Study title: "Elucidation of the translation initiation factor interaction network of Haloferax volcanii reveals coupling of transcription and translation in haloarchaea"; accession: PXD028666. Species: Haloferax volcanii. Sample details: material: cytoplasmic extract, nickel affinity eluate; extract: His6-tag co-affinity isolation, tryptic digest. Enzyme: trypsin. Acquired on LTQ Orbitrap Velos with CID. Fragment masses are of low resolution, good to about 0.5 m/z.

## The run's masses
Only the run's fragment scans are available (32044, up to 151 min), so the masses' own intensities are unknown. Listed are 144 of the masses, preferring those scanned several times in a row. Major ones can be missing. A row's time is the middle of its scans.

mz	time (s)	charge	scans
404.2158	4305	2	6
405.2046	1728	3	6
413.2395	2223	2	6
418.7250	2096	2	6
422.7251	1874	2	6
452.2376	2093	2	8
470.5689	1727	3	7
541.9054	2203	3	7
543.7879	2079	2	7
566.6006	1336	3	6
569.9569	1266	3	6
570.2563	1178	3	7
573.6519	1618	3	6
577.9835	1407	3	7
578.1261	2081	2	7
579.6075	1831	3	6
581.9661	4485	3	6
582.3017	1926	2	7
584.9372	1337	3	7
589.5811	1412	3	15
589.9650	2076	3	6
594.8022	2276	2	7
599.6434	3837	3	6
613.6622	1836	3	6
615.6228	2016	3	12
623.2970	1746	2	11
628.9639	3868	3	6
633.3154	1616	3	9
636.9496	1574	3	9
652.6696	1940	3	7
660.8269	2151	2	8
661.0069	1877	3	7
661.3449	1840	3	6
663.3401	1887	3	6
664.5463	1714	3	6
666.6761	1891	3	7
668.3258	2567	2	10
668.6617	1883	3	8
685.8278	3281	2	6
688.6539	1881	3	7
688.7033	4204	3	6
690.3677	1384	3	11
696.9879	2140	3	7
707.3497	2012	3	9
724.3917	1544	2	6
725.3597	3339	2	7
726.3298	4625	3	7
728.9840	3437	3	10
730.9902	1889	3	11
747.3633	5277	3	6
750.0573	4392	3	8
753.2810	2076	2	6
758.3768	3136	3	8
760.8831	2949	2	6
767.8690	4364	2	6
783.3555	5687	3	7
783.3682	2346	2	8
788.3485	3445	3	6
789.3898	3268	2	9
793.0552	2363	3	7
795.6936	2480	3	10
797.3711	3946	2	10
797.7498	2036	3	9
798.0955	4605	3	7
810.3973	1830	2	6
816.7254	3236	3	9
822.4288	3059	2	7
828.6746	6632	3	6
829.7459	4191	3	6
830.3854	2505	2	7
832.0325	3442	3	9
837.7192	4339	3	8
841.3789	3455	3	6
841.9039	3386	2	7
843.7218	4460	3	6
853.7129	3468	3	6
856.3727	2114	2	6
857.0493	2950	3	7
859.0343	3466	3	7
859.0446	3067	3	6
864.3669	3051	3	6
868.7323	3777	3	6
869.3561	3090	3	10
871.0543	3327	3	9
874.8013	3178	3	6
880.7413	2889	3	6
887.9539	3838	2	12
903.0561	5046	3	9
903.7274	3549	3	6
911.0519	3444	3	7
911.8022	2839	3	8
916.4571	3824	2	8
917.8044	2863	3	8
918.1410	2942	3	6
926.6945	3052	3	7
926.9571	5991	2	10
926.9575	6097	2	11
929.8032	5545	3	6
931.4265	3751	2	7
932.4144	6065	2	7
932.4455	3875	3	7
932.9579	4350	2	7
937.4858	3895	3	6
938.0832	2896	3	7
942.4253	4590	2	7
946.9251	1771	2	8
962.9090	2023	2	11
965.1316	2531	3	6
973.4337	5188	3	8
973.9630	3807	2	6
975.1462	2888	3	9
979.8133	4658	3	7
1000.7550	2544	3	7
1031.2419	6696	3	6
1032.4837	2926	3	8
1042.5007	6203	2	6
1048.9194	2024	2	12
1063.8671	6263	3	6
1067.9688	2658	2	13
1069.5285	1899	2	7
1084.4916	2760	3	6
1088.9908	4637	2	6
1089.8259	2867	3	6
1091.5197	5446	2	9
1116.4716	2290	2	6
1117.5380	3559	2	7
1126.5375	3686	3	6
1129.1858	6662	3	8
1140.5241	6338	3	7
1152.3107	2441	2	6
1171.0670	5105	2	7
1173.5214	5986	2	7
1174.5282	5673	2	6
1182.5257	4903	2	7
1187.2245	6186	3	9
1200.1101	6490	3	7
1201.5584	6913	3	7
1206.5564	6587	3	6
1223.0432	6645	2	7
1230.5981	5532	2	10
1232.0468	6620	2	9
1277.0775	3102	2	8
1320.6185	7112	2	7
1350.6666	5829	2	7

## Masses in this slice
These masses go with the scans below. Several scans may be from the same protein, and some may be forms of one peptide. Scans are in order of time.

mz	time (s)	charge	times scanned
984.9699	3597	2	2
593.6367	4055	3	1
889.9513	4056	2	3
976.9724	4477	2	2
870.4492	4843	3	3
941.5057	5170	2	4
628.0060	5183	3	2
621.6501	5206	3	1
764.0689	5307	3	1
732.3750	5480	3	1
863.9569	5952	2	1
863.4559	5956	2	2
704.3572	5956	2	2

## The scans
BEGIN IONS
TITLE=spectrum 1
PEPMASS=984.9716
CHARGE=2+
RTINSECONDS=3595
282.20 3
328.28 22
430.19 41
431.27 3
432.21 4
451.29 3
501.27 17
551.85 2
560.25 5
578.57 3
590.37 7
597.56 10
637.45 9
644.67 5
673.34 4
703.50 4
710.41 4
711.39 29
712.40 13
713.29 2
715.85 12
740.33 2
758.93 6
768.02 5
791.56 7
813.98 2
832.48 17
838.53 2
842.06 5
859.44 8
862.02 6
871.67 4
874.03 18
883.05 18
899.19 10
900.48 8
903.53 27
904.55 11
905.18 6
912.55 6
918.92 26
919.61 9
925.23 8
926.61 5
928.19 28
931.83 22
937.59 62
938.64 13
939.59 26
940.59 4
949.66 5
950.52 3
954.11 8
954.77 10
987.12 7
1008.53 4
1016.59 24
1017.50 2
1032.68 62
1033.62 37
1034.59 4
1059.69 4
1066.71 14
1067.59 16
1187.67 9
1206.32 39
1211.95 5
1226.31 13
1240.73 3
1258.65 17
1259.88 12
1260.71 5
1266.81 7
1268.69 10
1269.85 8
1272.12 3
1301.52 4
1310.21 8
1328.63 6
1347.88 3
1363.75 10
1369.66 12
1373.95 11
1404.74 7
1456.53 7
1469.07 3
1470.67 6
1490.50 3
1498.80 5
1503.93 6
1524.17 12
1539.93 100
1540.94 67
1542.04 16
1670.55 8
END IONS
Assignments:
y4	430.19
y5	501.27
y7	711.39
y9	937.59
y10	1066.71
y12	1266.81
b7	703.50
b8	832.48
b9	903.53
b10	1032.68
b12	1258.65
b15	1539.93
b17++	883.05
y9-H2O	919.61
y13-H2O	1404.74
b12-H2O	1240.73
y4 M+1	431.27
y7 M+1	712.40
b9 M+1	904.55
y9 M+1	938.64
b10 M+1	1033.62
b15 M+1	1540.94
Match: GITGAM[Oxidation]REAEPEPLAPQAD
Estimated confidence: 99%
From: Metal-binding protein (FQA18_03215, A0A558GE36)

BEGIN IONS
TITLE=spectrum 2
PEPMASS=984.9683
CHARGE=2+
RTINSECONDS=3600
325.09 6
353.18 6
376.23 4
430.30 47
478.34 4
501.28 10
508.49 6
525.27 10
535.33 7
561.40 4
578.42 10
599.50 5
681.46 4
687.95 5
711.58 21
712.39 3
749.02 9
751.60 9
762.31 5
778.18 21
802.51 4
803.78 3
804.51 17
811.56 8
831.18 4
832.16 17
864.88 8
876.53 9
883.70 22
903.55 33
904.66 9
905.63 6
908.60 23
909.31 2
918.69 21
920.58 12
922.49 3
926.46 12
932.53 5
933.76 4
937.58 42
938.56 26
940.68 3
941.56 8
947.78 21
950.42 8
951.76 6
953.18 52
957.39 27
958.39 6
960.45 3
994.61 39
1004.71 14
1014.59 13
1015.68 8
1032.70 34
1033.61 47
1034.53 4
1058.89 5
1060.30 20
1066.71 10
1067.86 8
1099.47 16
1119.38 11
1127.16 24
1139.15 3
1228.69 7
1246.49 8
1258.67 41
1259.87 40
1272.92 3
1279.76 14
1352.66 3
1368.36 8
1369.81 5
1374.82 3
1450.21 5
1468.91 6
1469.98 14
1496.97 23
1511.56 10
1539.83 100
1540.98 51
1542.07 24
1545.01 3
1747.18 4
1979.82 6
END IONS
The same precursor as scan 1 and at about the same time. The peaks in common include scan 1's b10, b12, b15, y4, y5, y7, y9 and y10.
Assignments:
y4	430.30
y5	501.28
y7	711.58
y9	937.58
y10	1066.71
b9	903.55
b10	1032.70
b12	1258.67
b14	1468.91
b15	1539.83
b18++	918.69
y9-NH3	920.58
y18-H2O++	947.78
b10-H2O	1014.59
a8	804.51
y7 M+1	712.39
b9 M+1	904.66
y9 M+1	938.56
y10 M+1	1067.86
b15 M+1	1540.98
Match: GITGAM[Oxidation]REAEPEPLAPQAD
Estimated confidence: 90%
From: Metal-binding protein (FQA18_03215, A0A558GE36)

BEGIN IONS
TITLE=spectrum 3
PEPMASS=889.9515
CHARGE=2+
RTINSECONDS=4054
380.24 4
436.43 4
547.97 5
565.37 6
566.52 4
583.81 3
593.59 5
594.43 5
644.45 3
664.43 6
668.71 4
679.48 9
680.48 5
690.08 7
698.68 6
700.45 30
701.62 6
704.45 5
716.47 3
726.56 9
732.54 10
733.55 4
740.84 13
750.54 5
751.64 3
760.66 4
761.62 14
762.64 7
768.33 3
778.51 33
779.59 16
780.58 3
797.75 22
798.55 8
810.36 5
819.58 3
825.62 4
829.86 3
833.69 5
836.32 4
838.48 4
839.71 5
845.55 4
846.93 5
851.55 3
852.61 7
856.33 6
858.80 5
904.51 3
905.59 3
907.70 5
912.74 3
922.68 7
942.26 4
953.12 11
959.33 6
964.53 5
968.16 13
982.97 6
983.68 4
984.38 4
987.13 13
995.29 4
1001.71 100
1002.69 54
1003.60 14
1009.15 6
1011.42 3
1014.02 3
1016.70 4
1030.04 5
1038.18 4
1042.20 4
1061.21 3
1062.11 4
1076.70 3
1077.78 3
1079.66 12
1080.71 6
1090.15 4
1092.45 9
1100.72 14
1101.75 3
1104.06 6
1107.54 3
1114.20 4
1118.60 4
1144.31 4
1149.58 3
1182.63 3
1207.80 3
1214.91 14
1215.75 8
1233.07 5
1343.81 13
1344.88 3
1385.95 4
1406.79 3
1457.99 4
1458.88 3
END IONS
Assignments:
y7	700.45
y10	1001.71
y11	1100.72
y12	1214.91
y13	1343.81
y15++	797.75
b4	436.43
b5	565.37
b6	679.48
b7	778.51
b10	1079.66
y10-H2O	983.68
b7-NH3	761.62
a7	750.54
b6 M+1	680.48
y7 M+1	701.62
b7-NH3 M+1	762.64
b7 M+1	779.59
y10 M+1	1002.69
b10 M+1	1080.71
y11 M+1	1101.75
y12 M+1	1215.75
y13 M+1	1344.88
Match: NAHLENVPGFPAGVNSR
Estimated confidence: 90%
From: NAD(P)/FAD-dependent oxidoreductase (JK351_10795, A0A8T5C2T5)

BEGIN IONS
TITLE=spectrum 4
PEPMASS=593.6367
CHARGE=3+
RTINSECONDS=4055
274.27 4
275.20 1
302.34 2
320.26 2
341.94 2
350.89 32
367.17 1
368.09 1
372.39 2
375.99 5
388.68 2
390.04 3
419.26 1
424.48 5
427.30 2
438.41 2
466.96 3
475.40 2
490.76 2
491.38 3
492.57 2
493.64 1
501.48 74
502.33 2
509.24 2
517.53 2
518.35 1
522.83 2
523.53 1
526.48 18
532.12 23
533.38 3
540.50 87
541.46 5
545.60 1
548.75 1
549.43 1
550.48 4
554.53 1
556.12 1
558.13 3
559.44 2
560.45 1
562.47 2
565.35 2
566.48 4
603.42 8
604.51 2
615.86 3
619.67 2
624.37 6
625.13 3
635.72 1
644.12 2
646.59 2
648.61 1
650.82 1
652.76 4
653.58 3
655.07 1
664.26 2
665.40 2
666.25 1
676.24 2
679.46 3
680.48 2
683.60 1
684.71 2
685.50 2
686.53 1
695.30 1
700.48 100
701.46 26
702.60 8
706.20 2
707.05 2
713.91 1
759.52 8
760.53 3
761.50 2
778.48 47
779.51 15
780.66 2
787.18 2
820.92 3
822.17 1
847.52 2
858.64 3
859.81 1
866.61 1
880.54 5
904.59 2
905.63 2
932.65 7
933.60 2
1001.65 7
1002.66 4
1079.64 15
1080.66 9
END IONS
Same neutral mass as scan 3, in a different charge state and at about the same time. Shared peaks include scan 3's b5, b6, b7, b10, y7 and y10.
Assignments:
y4	475.40
y6	603.42
y7	700.48
y7++	350.89
y8++	424.48
y9	904.59
y10	1001.65
y10++	501.48
b5	565.35
b6	679.46
b7	778.48
b9	932.65
b9++	466.96
b10	1079.64
b10++	540.50
b12++	624.37
b15++	759.52
y15+++ or b10-NH3++	532.12
y6 M+1	604.51
y7 M+1	701.46
b7 M+1	779.51
y9 M+1	905.63
b9 M+1	933.60
y10 M+1	1002.66
b10 M+1	1080.66
Match: NAHLENVPGFPAGVNSR
Estimated confidence: 99%
From: NAD(P)/FAD-dependent oxidoreductase (JK351_10795, A0A8T5C2T5)

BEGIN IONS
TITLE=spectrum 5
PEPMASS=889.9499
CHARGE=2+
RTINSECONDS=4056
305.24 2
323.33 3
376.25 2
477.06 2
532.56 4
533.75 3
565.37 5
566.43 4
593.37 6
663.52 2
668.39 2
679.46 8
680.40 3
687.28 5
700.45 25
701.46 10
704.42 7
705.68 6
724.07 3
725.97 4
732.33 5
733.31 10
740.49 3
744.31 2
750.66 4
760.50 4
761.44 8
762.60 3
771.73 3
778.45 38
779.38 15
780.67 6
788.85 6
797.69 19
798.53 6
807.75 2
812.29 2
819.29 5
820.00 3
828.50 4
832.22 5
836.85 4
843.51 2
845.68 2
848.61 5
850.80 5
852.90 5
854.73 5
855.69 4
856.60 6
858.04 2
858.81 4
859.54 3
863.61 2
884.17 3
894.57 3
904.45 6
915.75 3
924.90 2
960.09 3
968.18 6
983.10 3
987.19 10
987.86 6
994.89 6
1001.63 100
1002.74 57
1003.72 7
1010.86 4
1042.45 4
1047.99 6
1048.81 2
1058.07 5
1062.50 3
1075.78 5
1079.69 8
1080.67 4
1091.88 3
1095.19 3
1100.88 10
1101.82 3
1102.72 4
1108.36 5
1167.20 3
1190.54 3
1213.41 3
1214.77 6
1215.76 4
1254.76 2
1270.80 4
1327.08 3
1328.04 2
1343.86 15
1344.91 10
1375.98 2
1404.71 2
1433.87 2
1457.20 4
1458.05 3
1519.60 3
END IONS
The same neutral mass as scan 4, in a different charge state and at about the same time. The peaks in common include that scan's b5, b6, b7, b10, y7 and y10.
Assignments:
y3	376.25
y5	532.56
y7	700.45
y10	1001.63
y11	1100.88
y12	1214.77
y13	1343.86
y15++	797.69
b3	323.33
b5	565.37
b6	679.46
b7	778.45
b10	1079.69
b3-H2O	305.24
b7-H2O	760.50
b7-NH3	761.44
b6 M+1	680.40
y7 M+1	701.46
b7-NH3 M+1	762.60
b7 M+1	779.38
y10 M+1	1002.74
b10 M+1	1080.67
y11 M+1	1101.82
y12 M+1	1215.76
y13 M+1	1344.91
Match: NAHLENVPGFPAGVNSR
Estimated confidence: 99%
From: NAD(P)/FAD-dependent oxidoreductase (JK351_10795, A0A8T5C2T5)

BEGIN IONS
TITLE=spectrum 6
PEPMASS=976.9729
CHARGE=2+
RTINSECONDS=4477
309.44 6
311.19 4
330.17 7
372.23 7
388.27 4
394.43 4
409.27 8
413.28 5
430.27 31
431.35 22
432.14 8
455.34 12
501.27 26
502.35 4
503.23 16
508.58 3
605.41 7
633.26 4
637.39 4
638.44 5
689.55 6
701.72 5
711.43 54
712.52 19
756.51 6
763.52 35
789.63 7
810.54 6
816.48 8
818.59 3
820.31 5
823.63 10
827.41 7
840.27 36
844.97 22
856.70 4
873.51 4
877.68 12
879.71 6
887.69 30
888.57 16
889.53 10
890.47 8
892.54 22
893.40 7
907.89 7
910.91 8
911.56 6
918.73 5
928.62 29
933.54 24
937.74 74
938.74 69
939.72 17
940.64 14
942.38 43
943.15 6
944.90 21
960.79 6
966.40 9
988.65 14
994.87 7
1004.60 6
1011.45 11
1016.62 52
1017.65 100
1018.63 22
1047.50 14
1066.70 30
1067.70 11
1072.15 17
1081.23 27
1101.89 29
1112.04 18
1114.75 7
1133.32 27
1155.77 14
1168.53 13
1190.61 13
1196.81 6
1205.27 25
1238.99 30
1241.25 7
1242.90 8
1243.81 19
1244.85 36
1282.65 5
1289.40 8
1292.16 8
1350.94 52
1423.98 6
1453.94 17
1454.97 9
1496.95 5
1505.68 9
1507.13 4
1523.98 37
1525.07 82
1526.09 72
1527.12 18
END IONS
Against scan 2, this peptide measures about 15.99 Da lighter. Recurring here: that scan's y4, y5, y7, y9 and y10. Shifted by that mass: that scan's b9 to 887.69, b10 to 1016.62, b12 to 1242.90, b15 to 1523.98.
Assignments:
y4	430.27
y5	501.27
y7	711.43
y8	840.27
y9	937.74
y10	1066.70
b8	816.48
b9	887.69
b10	1016.62
b12	1242.90
b15	1523.98
y4-NH3	413.28
b4-H2O	311.19
a5	372.23
a10	988.65
y5 M+1	502.35
y7 M+1	712.52
b9 M+1	888.57
y10 M+1	1067.70
Match: GITGAMREAEPEPLAPQAD
Estimated confidence: 99%
From: Metal-binding protein (FQA18_03215, A0A558GE36)

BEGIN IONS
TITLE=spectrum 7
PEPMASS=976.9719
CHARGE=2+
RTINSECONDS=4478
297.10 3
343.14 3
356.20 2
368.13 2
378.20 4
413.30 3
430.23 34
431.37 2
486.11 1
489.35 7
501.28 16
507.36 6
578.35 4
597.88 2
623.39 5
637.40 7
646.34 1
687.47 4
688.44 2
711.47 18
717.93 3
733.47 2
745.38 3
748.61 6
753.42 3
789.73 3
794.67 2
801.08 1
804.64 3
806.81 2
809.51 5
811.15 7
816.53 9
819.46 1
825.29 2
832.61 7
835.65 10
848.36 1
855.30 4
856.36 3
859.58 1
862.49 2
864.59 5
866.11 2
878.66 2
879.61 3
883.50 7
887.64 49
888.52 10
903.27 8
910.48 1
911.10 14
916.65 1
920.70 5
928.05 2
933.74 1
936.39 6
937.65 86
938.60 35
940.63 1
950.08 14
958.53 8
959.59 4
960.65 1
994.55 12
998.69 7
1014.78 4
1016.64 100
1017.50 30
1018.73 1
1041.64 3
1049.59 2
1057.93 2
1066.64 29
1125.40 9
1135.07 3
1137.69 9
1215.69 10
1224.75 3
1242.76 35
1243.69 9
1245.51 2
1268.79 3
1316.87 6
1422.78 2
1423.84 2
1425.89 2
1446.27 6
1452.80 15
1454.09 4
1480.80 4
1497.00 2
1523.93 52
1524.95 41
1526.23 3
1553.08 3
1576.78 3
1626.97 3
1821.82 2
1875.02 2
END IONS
Same precursor as scan 6 and at about the same time. The peaks in common include scan 6's b10, b12, b15, y4, y5, y7, y9 and y10.
Assignments:
y4	430.23
y5	501.28
y7	711.47
y9	937.65
y10	1066.64
y11	1137.69
y13	1422.78
b7	687.47
b8	816.53
b9	887.64
b10	1016.64
b12	1242.76
b14	1452.80
b15	1523.93
y4-NH3	413.30
y10-NH3	1049.59
b10-H2O	998.69
b12-H2O	1224.75
y4 M+1	431.37
b7 M+1	688.44
b9 M+1	888.52
y9 M+1	938.60
b10 M+1	1017.50
b12 M+1	1243.69
y13 M+1	1423.84
b15 M+1	1524.95
Match: GITGAMREAEPEPLAPQAD
Estimated confidence: 99%
From: Metal-binding protein (FQA18_03215, A0A558GE36)

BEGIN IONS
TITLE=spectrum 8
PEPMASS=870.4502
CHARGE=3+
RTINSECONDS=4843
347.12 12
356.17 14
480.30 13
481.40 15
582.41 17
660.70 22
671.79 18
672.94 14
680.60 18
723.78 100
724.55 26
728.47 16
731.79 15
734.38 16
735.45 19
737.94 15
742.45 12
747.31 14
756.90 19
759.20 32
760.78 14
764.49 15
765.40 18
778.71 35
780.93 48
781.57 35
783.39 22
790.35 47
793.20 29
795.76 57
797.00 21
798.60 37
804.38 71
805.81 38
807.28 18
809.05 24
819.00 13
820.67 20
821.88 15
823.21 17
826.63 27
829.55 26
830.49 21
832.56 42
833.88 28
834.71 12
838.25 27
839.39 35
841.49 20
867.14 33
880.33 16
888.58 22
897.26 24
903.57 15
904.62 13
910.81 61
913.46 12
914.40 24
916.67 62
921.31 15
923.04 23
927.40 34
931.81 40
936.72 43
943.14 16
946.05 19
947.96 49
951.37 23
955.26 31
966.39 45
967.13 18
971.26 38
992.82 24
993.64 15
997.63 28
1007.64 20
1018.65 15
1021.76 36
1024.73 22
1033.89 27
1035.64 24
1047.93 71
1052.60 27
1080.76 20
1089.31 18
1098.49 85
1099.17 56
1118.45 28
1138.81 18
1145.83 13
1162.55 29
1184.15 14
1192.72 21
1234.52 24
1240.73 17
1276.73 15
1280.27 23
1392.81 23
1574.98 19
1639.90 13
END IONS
Assignments:
y8	804.38
y10	1018.65
y14++	723.78
y15++	780.93
y18++	916.67
y19++	966.39
y20++	1047.93
y21++	1098.49
y22++	1162.55
y24++	1234.52
b22++	1118.45
y4-H2O	356.17
b19-H2O++	943.14
y9 or b18++	903.57
Match: AAGSKTYVGVDDLGRTDVPGIYAAGR
Estimated confidence: 98%
From: NAD(P)/FAD-dependent oxidoreductase (JK351_10795, A0A8T5C2T5)

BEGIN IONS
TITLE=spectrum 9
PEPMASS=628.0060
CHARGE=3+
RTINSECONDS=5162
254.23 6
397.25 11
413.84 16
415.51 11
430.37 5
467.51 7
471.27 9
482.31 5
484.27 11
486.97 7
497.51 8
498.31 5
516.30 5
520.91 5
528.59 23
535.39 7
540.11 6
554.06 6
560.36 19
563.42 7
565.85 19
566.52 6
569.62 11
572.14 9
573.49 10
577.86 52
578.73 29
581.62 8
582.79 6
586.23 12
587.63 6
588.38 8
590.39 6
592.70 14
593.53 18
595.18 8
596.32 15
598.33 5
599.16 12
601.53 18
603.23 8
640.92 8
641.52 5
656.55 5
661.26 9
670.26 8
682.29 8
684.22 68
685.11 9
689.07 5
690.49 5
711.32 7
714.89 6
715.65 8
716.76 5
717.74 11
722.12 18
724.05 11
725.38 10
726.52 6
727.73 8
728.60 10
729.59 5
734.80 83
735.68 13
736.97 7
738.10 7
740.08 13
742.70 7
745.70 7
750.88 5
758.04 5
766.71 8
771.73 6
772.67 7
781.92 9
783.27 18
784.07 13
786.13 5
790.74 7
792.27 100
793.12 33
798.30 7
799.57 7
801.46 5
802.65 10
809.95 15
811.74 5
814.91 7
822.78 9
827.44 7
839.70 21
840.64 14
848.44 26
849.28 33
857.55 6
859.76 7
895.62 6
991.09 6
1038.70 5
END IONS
Assignments:
y3	430.37
y10++	577.86
y12++	684.22
y13++	734.80
y14++	792.27
y15++	848.44
b5	516.30
b8	827.44
b4-H2O	397.25
y8++ or b9++	471.27
Match: ADLDTLVVNDGEPIVRR
Estimated confidence: 99%
From: NAD(P)/FAD-dependent oxidoreductase (JK351_10795, A0A8T5C2T5)

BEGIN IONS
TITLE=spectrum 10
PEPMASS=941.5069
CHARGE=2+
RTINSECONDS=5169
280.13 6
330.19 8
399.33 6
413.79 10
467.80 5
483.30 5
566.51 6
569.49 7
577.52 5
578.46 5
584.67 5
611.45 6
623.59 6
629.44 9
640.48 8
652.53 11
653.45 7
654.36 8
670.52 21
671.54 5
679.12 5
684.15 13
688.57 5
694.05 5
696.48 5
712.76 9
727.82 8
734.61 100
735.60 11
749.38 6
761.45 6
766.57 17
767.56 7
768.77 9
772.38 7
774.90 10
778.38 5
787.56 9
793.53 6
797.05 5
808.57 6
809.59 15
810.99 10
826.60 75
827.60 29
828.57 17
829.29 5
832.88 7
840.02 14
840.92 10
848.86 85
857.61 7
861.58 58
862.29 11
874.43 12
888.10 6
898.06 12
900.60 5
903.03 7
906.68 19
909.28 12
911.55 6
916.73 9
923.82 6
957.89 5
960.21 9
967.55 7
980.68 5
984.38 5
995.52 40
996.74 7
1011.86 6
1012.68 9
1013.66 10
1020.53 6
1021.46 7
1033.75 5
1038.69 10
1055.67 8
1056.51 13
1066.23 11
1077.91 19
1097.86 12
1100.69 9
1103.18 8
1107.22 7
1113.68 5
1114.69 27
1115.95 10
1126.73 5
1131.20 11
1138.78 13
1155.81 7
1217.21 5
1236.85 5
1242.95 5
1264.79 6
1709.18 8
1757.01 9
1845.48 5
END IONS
Same neutral mass as scan 9, in a different charge state and at about the same time. Shared peaks include scan 9's y12++, y13++ and y15++.
Assignments:
y5	640.48
y7	826.60
y9	1055.67
y12++	684.15
y13++	734.61
y15++	848.86
b6	629.44
b10	1056.51
b11	1113.68
y5-NH3	623.59
y7-H2O	808.57
y11-NH3	1236.85
b6-H2O	611.45
b8-H2O or y7-NH3	809.59
b10-H2O or y9-NH3	1038.69
Match: ADLDTLVVNDGEPIVRR
Estimated confidence: 99%
From: NAD(P)/FAD-dependent oxidoreductase (JK351_10795, A0A8T5C2T5)

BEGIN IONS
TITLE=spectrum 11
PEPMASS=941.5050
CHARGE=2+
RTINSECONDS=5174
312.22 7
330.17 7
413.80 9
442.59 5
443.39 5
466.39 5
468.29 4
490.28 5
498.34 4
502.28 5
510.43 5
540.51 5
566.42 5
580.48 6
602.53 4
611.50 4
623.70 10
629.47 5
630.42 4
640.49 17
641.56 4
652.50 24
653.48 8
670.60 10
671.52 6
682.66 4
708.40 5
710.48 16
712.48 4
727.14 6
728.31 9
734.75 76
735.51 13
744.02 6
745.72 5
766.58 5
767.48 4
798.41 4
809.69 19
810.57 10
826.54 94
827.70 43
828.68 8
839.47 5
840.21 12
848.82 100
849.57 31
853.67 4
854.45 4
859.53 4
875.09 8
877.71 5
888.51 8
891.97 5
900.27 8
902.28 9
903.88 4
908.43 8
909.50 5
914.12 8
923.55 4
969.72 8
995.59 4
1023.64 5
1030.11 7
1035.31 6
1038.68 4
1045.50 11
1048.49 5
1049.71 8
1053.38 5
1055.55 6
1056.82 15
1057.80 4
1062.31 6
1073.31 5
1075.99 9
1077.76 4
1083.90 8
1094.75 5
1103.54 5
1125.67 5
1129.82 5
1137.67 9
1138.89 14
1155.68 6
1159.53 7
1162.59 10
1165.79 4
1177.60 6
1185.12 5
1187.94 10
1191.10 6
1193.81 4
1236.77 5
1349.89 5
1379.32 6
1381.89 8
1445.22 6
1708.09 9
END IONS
Same precursor as scan 10 and at about the same time. Shared peaks include that scan's b6, b10, y5, y7, y9, y13++ and y15++.
Assignments:
y5	640.49
y7	826.54
y9	1055.55
y13++	734.75
y15++	848.82
b6	629.47
b7	728.31
b10	1056.82
b16	1708.09
y10-NH3	1137.67
y11-NH3	1236.77
y12-NH3	1349.89
b5-H2O	498.34
b6-H2O	611.50
b7-H2O	710.48
b8-H2O or y7-NH3	809.69
y5 M+1	641.56
y7 M+1	827.70
b10 M+1	1057.80
Match: ADLDTLVVNDGEPIVRR
Estimated confidence: 99%
From: NAD(P)/FAD-dependent oxidoreductase (JK351_10795, A0A8T5C2T5)

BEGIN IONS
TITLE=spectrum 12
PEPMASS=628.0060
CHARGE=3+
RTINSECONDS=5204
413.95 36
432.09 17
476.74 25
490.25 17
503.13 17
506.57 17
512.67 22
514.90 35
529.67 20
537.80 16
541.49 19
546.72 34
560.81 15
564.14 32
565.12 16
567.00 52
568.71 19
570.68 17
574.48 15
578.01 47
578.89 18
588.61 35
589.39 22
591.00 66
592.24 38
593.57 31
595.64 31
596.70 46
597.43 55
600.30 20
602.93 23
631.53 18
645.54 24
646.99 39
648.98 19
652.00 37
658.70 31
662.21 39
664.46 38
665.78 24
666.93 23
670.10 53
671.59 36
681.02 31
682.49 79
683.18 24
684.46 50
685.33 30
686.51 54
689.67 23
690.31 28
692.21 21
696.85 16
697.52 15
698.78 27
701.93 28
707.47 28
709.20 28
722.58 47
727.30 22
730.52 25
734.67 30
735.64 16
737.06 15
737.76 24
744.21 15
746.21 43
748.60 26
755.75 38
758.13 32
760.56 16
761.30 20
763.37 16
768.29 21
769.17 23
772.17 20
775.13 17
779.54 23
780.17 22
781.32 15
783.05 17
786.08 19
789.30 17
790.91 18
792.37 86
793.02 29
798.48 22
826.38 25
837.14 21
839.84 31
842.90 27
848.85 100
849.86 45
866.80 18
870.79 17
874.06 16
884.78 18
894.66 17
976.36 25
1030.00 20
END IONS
Same precursor as scan 9. Recurring here: that scan's y10++, y13++, y14++ and y15++.
Assignments:
y7	826.38
y10++	578.01
y13++	734.67
y14++	792.37
y15++	848.85
Match: ADLDTLVVNDGEPIVRR
Estimated confidence: 90%
From: NAD(P)/FAD-dependent oxidoreductase (JK351_10795, A0A8T5C2T5)

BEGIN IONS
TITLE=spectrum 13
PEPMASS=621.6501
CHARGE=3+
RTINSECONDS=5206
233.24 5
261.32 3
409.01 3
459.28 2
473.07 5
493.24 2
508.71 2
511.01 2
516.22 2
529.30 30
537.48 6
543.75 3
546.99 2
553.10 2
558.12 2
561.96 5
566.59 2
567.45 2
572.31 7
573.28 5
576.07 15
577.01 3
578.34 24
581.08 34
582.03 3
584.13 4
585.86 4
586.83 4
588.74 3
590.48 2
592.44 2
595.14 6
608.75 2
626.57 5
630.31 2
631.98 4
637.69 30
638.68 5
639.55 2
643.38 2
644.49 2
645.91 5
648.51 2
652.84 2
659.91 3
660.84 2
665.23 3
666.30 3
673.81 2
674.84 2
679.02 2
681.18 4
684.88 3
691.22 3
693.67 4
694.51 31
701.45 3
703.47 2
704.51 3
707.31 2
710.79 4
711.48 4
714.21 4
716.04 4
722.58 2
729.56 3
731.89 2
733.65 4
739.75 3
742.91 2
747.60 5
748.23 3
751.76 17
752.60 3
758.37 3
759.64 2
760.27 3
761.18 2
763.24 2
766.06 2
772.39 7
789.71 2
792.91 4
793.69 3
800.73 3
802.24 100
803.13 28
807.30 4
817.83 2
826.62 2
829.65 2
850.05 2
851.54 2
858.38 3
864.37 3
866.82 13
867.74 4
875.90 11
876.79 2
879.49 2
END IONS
Assignments:
y6	630.31
y11++	581.08
y12++	637.69
y14++	751.76
y15++	802.24
y16++	875.90
b6	703.47
y16-H2O+++ or y16-NH3+++	578.34
y16-H2O++ or y16-NH3++	866.82
Match: LFTDLLSEQADRNGAGR
Estimated confidence: 99%
From: NAD(P)/FAD-dependent oxidoreductase (JK351_10795, A0A8T5C2T5)

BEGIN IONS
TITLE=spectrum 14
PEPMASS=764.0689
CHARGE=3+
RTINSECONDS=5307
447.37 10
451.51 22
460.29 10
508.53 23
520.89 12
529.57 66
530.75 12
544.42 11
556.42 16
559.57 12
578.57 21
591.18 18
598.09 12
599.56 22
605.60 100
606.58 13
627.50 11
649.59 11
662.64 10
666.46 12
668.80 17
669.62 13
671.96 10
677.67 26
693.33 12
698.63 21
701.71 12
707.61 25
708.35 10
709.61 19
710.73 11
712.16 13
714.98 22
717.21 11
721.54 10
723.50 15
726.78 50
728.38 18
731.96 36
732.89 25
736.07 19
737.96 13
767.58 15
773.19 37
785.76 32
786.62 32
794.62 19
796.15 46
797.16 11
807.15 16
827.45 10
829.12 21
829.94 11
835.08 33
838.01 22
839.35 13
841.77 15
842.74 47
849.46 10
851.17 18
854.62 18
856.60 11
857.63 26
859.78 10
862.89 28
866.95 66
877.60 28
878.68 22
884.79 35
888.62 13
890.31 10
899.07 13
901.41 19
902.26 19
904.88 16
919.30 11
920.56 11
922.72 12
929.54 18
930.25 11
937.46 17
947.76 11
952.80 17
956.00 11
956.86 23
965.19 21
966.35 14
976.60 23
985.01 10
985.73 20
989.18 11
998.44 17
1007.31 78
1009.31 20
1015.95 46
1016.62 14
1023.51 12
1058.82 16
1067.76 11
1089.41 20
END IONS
Assignments:
y9	901.41
y10++	529.57
y15++	794.62
y16++	851.17
y17+++	605.60
y18++	965.19
y19++	1015.95
y20+++	726.78
b20++	1058.82
Match: LFTDLLSEQADRNGAGRLTGR
Estimated confidence: 40%
From: NAD(P)/FAD-dependent oxidoreductase (JK351_10795, A0A8T5C2T5), if the peptide is right

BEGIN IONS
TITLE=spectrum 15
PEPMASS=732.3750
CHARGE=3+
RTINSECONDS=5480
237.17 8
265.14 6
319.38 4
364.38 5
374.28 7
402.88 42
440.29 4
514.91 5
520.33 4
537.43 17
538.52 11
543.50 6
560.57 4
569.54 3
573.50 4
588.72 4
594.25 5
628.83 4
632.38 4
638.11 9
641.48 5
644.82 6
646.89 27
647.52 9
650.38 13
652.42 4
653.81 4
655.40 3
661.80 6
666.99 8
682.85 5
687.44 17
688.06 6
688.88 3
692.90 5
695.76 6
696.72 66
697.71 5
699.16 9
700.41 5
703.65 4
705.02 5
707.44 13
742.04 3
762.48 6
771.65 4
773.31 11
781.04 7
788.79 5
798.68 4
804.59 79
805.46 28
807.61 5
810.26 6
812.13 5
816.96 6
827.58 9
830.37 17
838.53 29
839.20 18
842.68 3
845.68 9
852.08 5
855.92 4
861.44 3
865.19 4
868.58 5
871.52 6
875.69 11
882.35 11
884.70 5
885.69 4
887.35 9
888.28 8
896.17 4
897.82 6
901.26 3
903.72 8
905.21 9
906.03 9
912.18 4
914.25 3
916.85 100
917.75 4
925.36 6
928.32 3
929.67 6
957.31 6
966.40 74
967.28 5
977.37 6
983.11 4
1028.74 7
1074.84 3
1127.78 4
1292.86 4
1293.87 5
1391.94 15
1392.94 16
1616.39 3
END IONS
Relative to scan 8, the neutral mass is about 414.23 Da lighter. Recurring here: that scan's y8, y15++, y18++ and y19++.
Assignments:
y4	374.28
y5	537.43
y6	650.38
y7	707.44
y8	804.59
y8++	402.88
y9	903.72
y11++	560.57
y13++	666.99
y15++	781.04
y16++	838.53
y18++	916.85
y19++	966.40
y20+++	699.16
b2	265.14
b3	364.38
b12	1292.86
b12++	646.89
b13	1391.94
b13++	696.72
b15++	773.31
b16++	830.37
b12-H2O++	638.11
b13-H2O++	687.44
a2	237.17
y8 M+1	805.46
b13 M+1	1392.94
Match: TYVGVDDLGRTDVPGIYAAGR
Estimated confidence: 99%
From: NAD(P)/FAD-dependent oxidoreductase (JK351_10795, A0A8T5C2T5)

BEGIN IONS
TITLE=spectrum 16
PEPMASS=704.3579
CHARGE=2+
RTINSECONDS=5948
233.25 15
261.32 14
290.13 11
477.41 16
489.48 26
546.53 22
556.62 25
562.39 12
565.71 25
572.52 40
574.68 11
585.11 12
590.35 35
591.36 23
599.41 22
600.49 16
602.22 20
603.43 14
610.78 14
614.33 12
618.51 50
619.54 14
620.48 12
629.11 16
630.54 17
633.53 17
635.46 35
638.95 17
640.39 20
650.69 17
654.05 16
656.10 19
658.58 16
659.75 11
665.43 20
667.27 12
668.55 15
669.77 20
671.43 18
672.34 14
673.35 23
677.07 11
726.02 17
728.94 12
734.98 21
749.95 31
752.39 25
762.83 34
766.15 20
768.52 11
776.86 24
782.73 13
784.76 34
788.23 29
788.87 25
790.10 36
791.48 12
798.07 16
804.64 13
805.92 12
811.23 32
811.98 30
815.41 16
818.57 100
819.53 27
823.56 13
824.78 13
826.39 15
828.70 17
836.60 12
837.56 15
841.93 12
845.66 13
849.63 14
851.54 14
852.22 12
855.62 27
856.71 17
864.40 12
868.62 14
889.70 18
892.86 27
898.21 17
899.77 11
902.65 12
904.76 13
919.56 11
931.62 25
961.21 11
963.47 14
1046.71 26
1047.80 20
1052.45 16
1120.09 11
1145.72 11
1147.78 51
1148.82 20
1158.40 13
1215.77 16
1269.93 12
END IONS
Assignments:
y2	290.13
y4	489.48
y5	618.51
y7	818.57
y8	931.62
y9	1046.71
y10	1147.78
y10++	574.68
b2	261.32
b4	477.41
b5	590.35
b8	919.56
b5-H2O	572.52
b11-H2O	1215.77
a2	233.25
a5	562.39
y5 M+1	619.54
y7 M+1	819.53
y10 M+1	1148.82
Match: LFTDLLSEQADR
Estimated confidence: 95%
From: NAD(P)/FAD-dependent oxidoreductase (JK351_10795, A0A8T5C2T5)

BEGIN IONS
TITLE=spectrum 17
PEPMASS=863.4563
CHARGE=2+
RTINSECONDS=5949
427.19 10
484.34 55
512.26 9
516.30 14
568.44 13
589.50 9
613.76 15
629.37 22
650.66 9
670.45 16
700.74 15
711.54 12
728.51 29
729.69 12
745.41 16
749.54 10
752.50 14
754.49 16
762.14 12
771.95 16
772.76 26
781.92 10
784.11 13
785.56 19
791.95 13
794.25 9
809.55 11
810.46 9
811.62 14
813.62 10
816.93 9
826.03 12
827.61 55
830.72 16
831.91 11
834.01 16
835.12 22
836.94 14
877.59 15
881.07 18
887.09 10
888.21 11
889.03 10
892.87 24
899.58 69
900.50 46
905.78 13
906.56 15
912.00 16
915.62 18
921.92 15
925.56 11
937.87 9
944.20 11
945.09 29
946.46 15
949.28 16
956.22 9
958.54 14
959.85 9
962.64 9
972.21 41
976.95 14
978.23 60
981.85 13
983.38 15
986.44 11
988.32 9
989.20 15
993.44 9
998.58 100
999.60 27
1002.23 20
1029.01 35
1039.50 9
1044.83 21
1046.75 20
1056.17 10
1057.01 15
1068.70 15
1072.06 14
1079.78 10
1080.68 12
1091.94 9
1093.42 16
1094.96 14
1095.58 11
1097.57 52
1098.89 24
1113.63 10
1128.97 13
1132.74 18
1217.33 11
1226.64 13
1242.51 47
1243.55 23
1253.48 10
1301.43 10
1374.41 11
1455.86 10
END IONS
Compared with scan 11, this peptide measures about 156.10 Da lighter. The peaks in common include that scan's b6 and b7. Shifted by that mass: scan 11's y5 to 484.34 (y4 here), y7 to 670.45 (y6 here), y9 to 899.58 (y8 here).
Assignments:
y4	484.34
y6	670.45
y7	785.56
y8	899.58
y9	998.58
y10	1097.57
b5	516.30
b6	629.37
b7	728.51
b8	827.61
b11	1113.63
b12	1242.51
b8-H2O	809.55
b11-H2O	1095.58
b7 M+1	729.69
y8 M+1	900.50
y9 M+1	999.60
b12 M+1	1243.55
Match: ADLDTLVVNDGEPIVR
Estimated confidence: 99%
From: NAD(P)/FAD-dependent oxidoreductase (JK351_10795, A0A8T5C2T5)

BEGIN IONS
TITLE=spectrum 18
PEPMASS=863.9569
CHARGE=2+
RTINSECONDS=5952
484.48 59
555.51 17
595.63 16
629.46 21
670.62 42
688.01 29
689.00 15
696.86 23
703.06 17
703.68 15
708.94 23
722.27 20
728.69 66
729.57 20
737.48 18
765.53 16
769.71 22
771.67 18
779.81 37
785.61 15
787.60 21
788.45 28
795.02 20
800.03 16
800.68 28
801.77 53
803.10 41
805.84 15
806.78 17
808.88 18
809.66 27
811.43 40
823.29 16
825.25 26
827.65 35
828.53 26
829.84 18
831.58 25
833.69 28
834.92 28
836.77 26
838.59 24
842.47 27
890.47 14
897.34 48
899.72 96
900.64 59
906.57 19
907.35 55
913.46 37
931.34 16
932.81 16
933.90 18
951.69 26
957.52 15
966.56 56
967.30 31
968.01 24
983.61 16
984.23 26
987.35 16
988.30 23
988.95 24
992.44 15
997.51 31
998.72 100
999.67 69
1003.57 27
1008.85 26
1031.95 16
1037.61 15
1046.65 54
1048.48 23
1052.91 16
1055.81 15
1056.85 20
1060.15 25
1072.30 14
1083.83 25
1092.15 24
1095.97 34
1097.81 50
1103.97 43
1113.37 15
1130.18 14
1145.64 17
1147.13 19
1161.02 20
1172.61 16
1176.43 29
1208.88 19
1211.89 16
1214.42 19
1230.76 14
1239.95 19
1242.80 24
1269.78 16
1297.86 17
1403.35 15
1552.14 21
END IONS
Assignments:
y4	484.48
y6	670.62
y7	785.61
y8	899.72
y9	998.72
y10	1097.81
b6	629.46
b7	728.69
b8	827.65
b12	1242.80
b8-H2O	809.66
b7 M+1	729.57
y8 M+1	900.64
y9 M+1	999.67
Match: ADLDTLVVNDGEPIVR at M+1
Estimated confidence: 99%
From: NAD(P)/FAD-dependent oxidoreductase (JK351_10795, A0A8T5C2T5)

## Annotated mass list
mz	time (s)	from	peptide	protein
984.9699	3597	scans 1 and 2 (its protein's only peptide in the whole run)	GITGAM[Oxidation]REAEPEPLAPQAD	Metal-binding protein (A0A558GE36) (rests on one peptide)
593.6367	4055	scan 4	NAHLENVPGFPAGVNSR	NAD(P)/FAD-dependent oxidoreductase (A0A8T5C2T5)
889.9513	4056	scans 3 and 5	NAHLENVPGFPAGVNSR	NAD(P)/FAD-dependent oxidoreductase (A0A8T5C2T5)
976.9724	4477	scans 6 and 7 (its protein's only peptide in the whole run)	GITGAMREAEPEPLAPQAD	Metal-binding protein (A0A558GE36) (rests on one peptide)
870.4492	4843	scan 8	AAGSKTYVGVDDLGRTDVPGIYAAGR	NAD(P)/FAD-dependent oxidoreductase (A0A8T5C2T5)
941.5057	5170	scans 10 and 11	ADLDTLVVNDGEPIVRR	NAD(P)/FAD-dependent oxidoreductase (A0A8T5C2T5)
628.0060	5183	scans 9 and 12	ADLDTLVVNDGEPIVRR	NAD(P)/FAD-dependent oxidoreductase (A0A8T5C2T5)
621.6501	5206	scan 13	LFTDLLSEQADRNGAGR	NAD(P)/FAD-dependent oxidoreductase (A0A8T5C2T5)
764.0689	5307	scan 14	LFTDLLSEQADRNGAGRLTGR (only a guess)	NAD(P)/FAD-dependent oxidoreductase (A0A8T5C2T5), if the peptide is right
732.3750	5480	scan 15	TYVGVDDLGRTDVPGIYAAGR	NAD(P)/FAD-dependent oxidoreductase (A0A8T5C2T5)
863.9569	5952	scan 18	ADLDTLVVNDGEPIVR at M+1	NAD(P)/FAD-dependent oxidoreductase (A0A8T5C2T5)
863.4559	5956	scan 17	ADLDTLVVNDGEPIVR	NAD(P)/FAD-dependent oxidoreductase (A0A8T5C2T5)
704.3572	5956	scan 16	LFTDLLSEQADR	NAD(P)/FAD-dependent oxidoreductase (A0A8T5C2T5)

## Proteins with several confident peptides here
- Scans 3, 4, 5, 8, 9, 10, 11, 12, 13, 15, 16, 17 and 18: 7 peptides of NAD(P)/FAD-dependent oxidoreductase (JK351_10795, A0A8T5C2T5). These scans cover residues 28-78 and 135-160 of its 259 residues. Scan 14 may belong here too.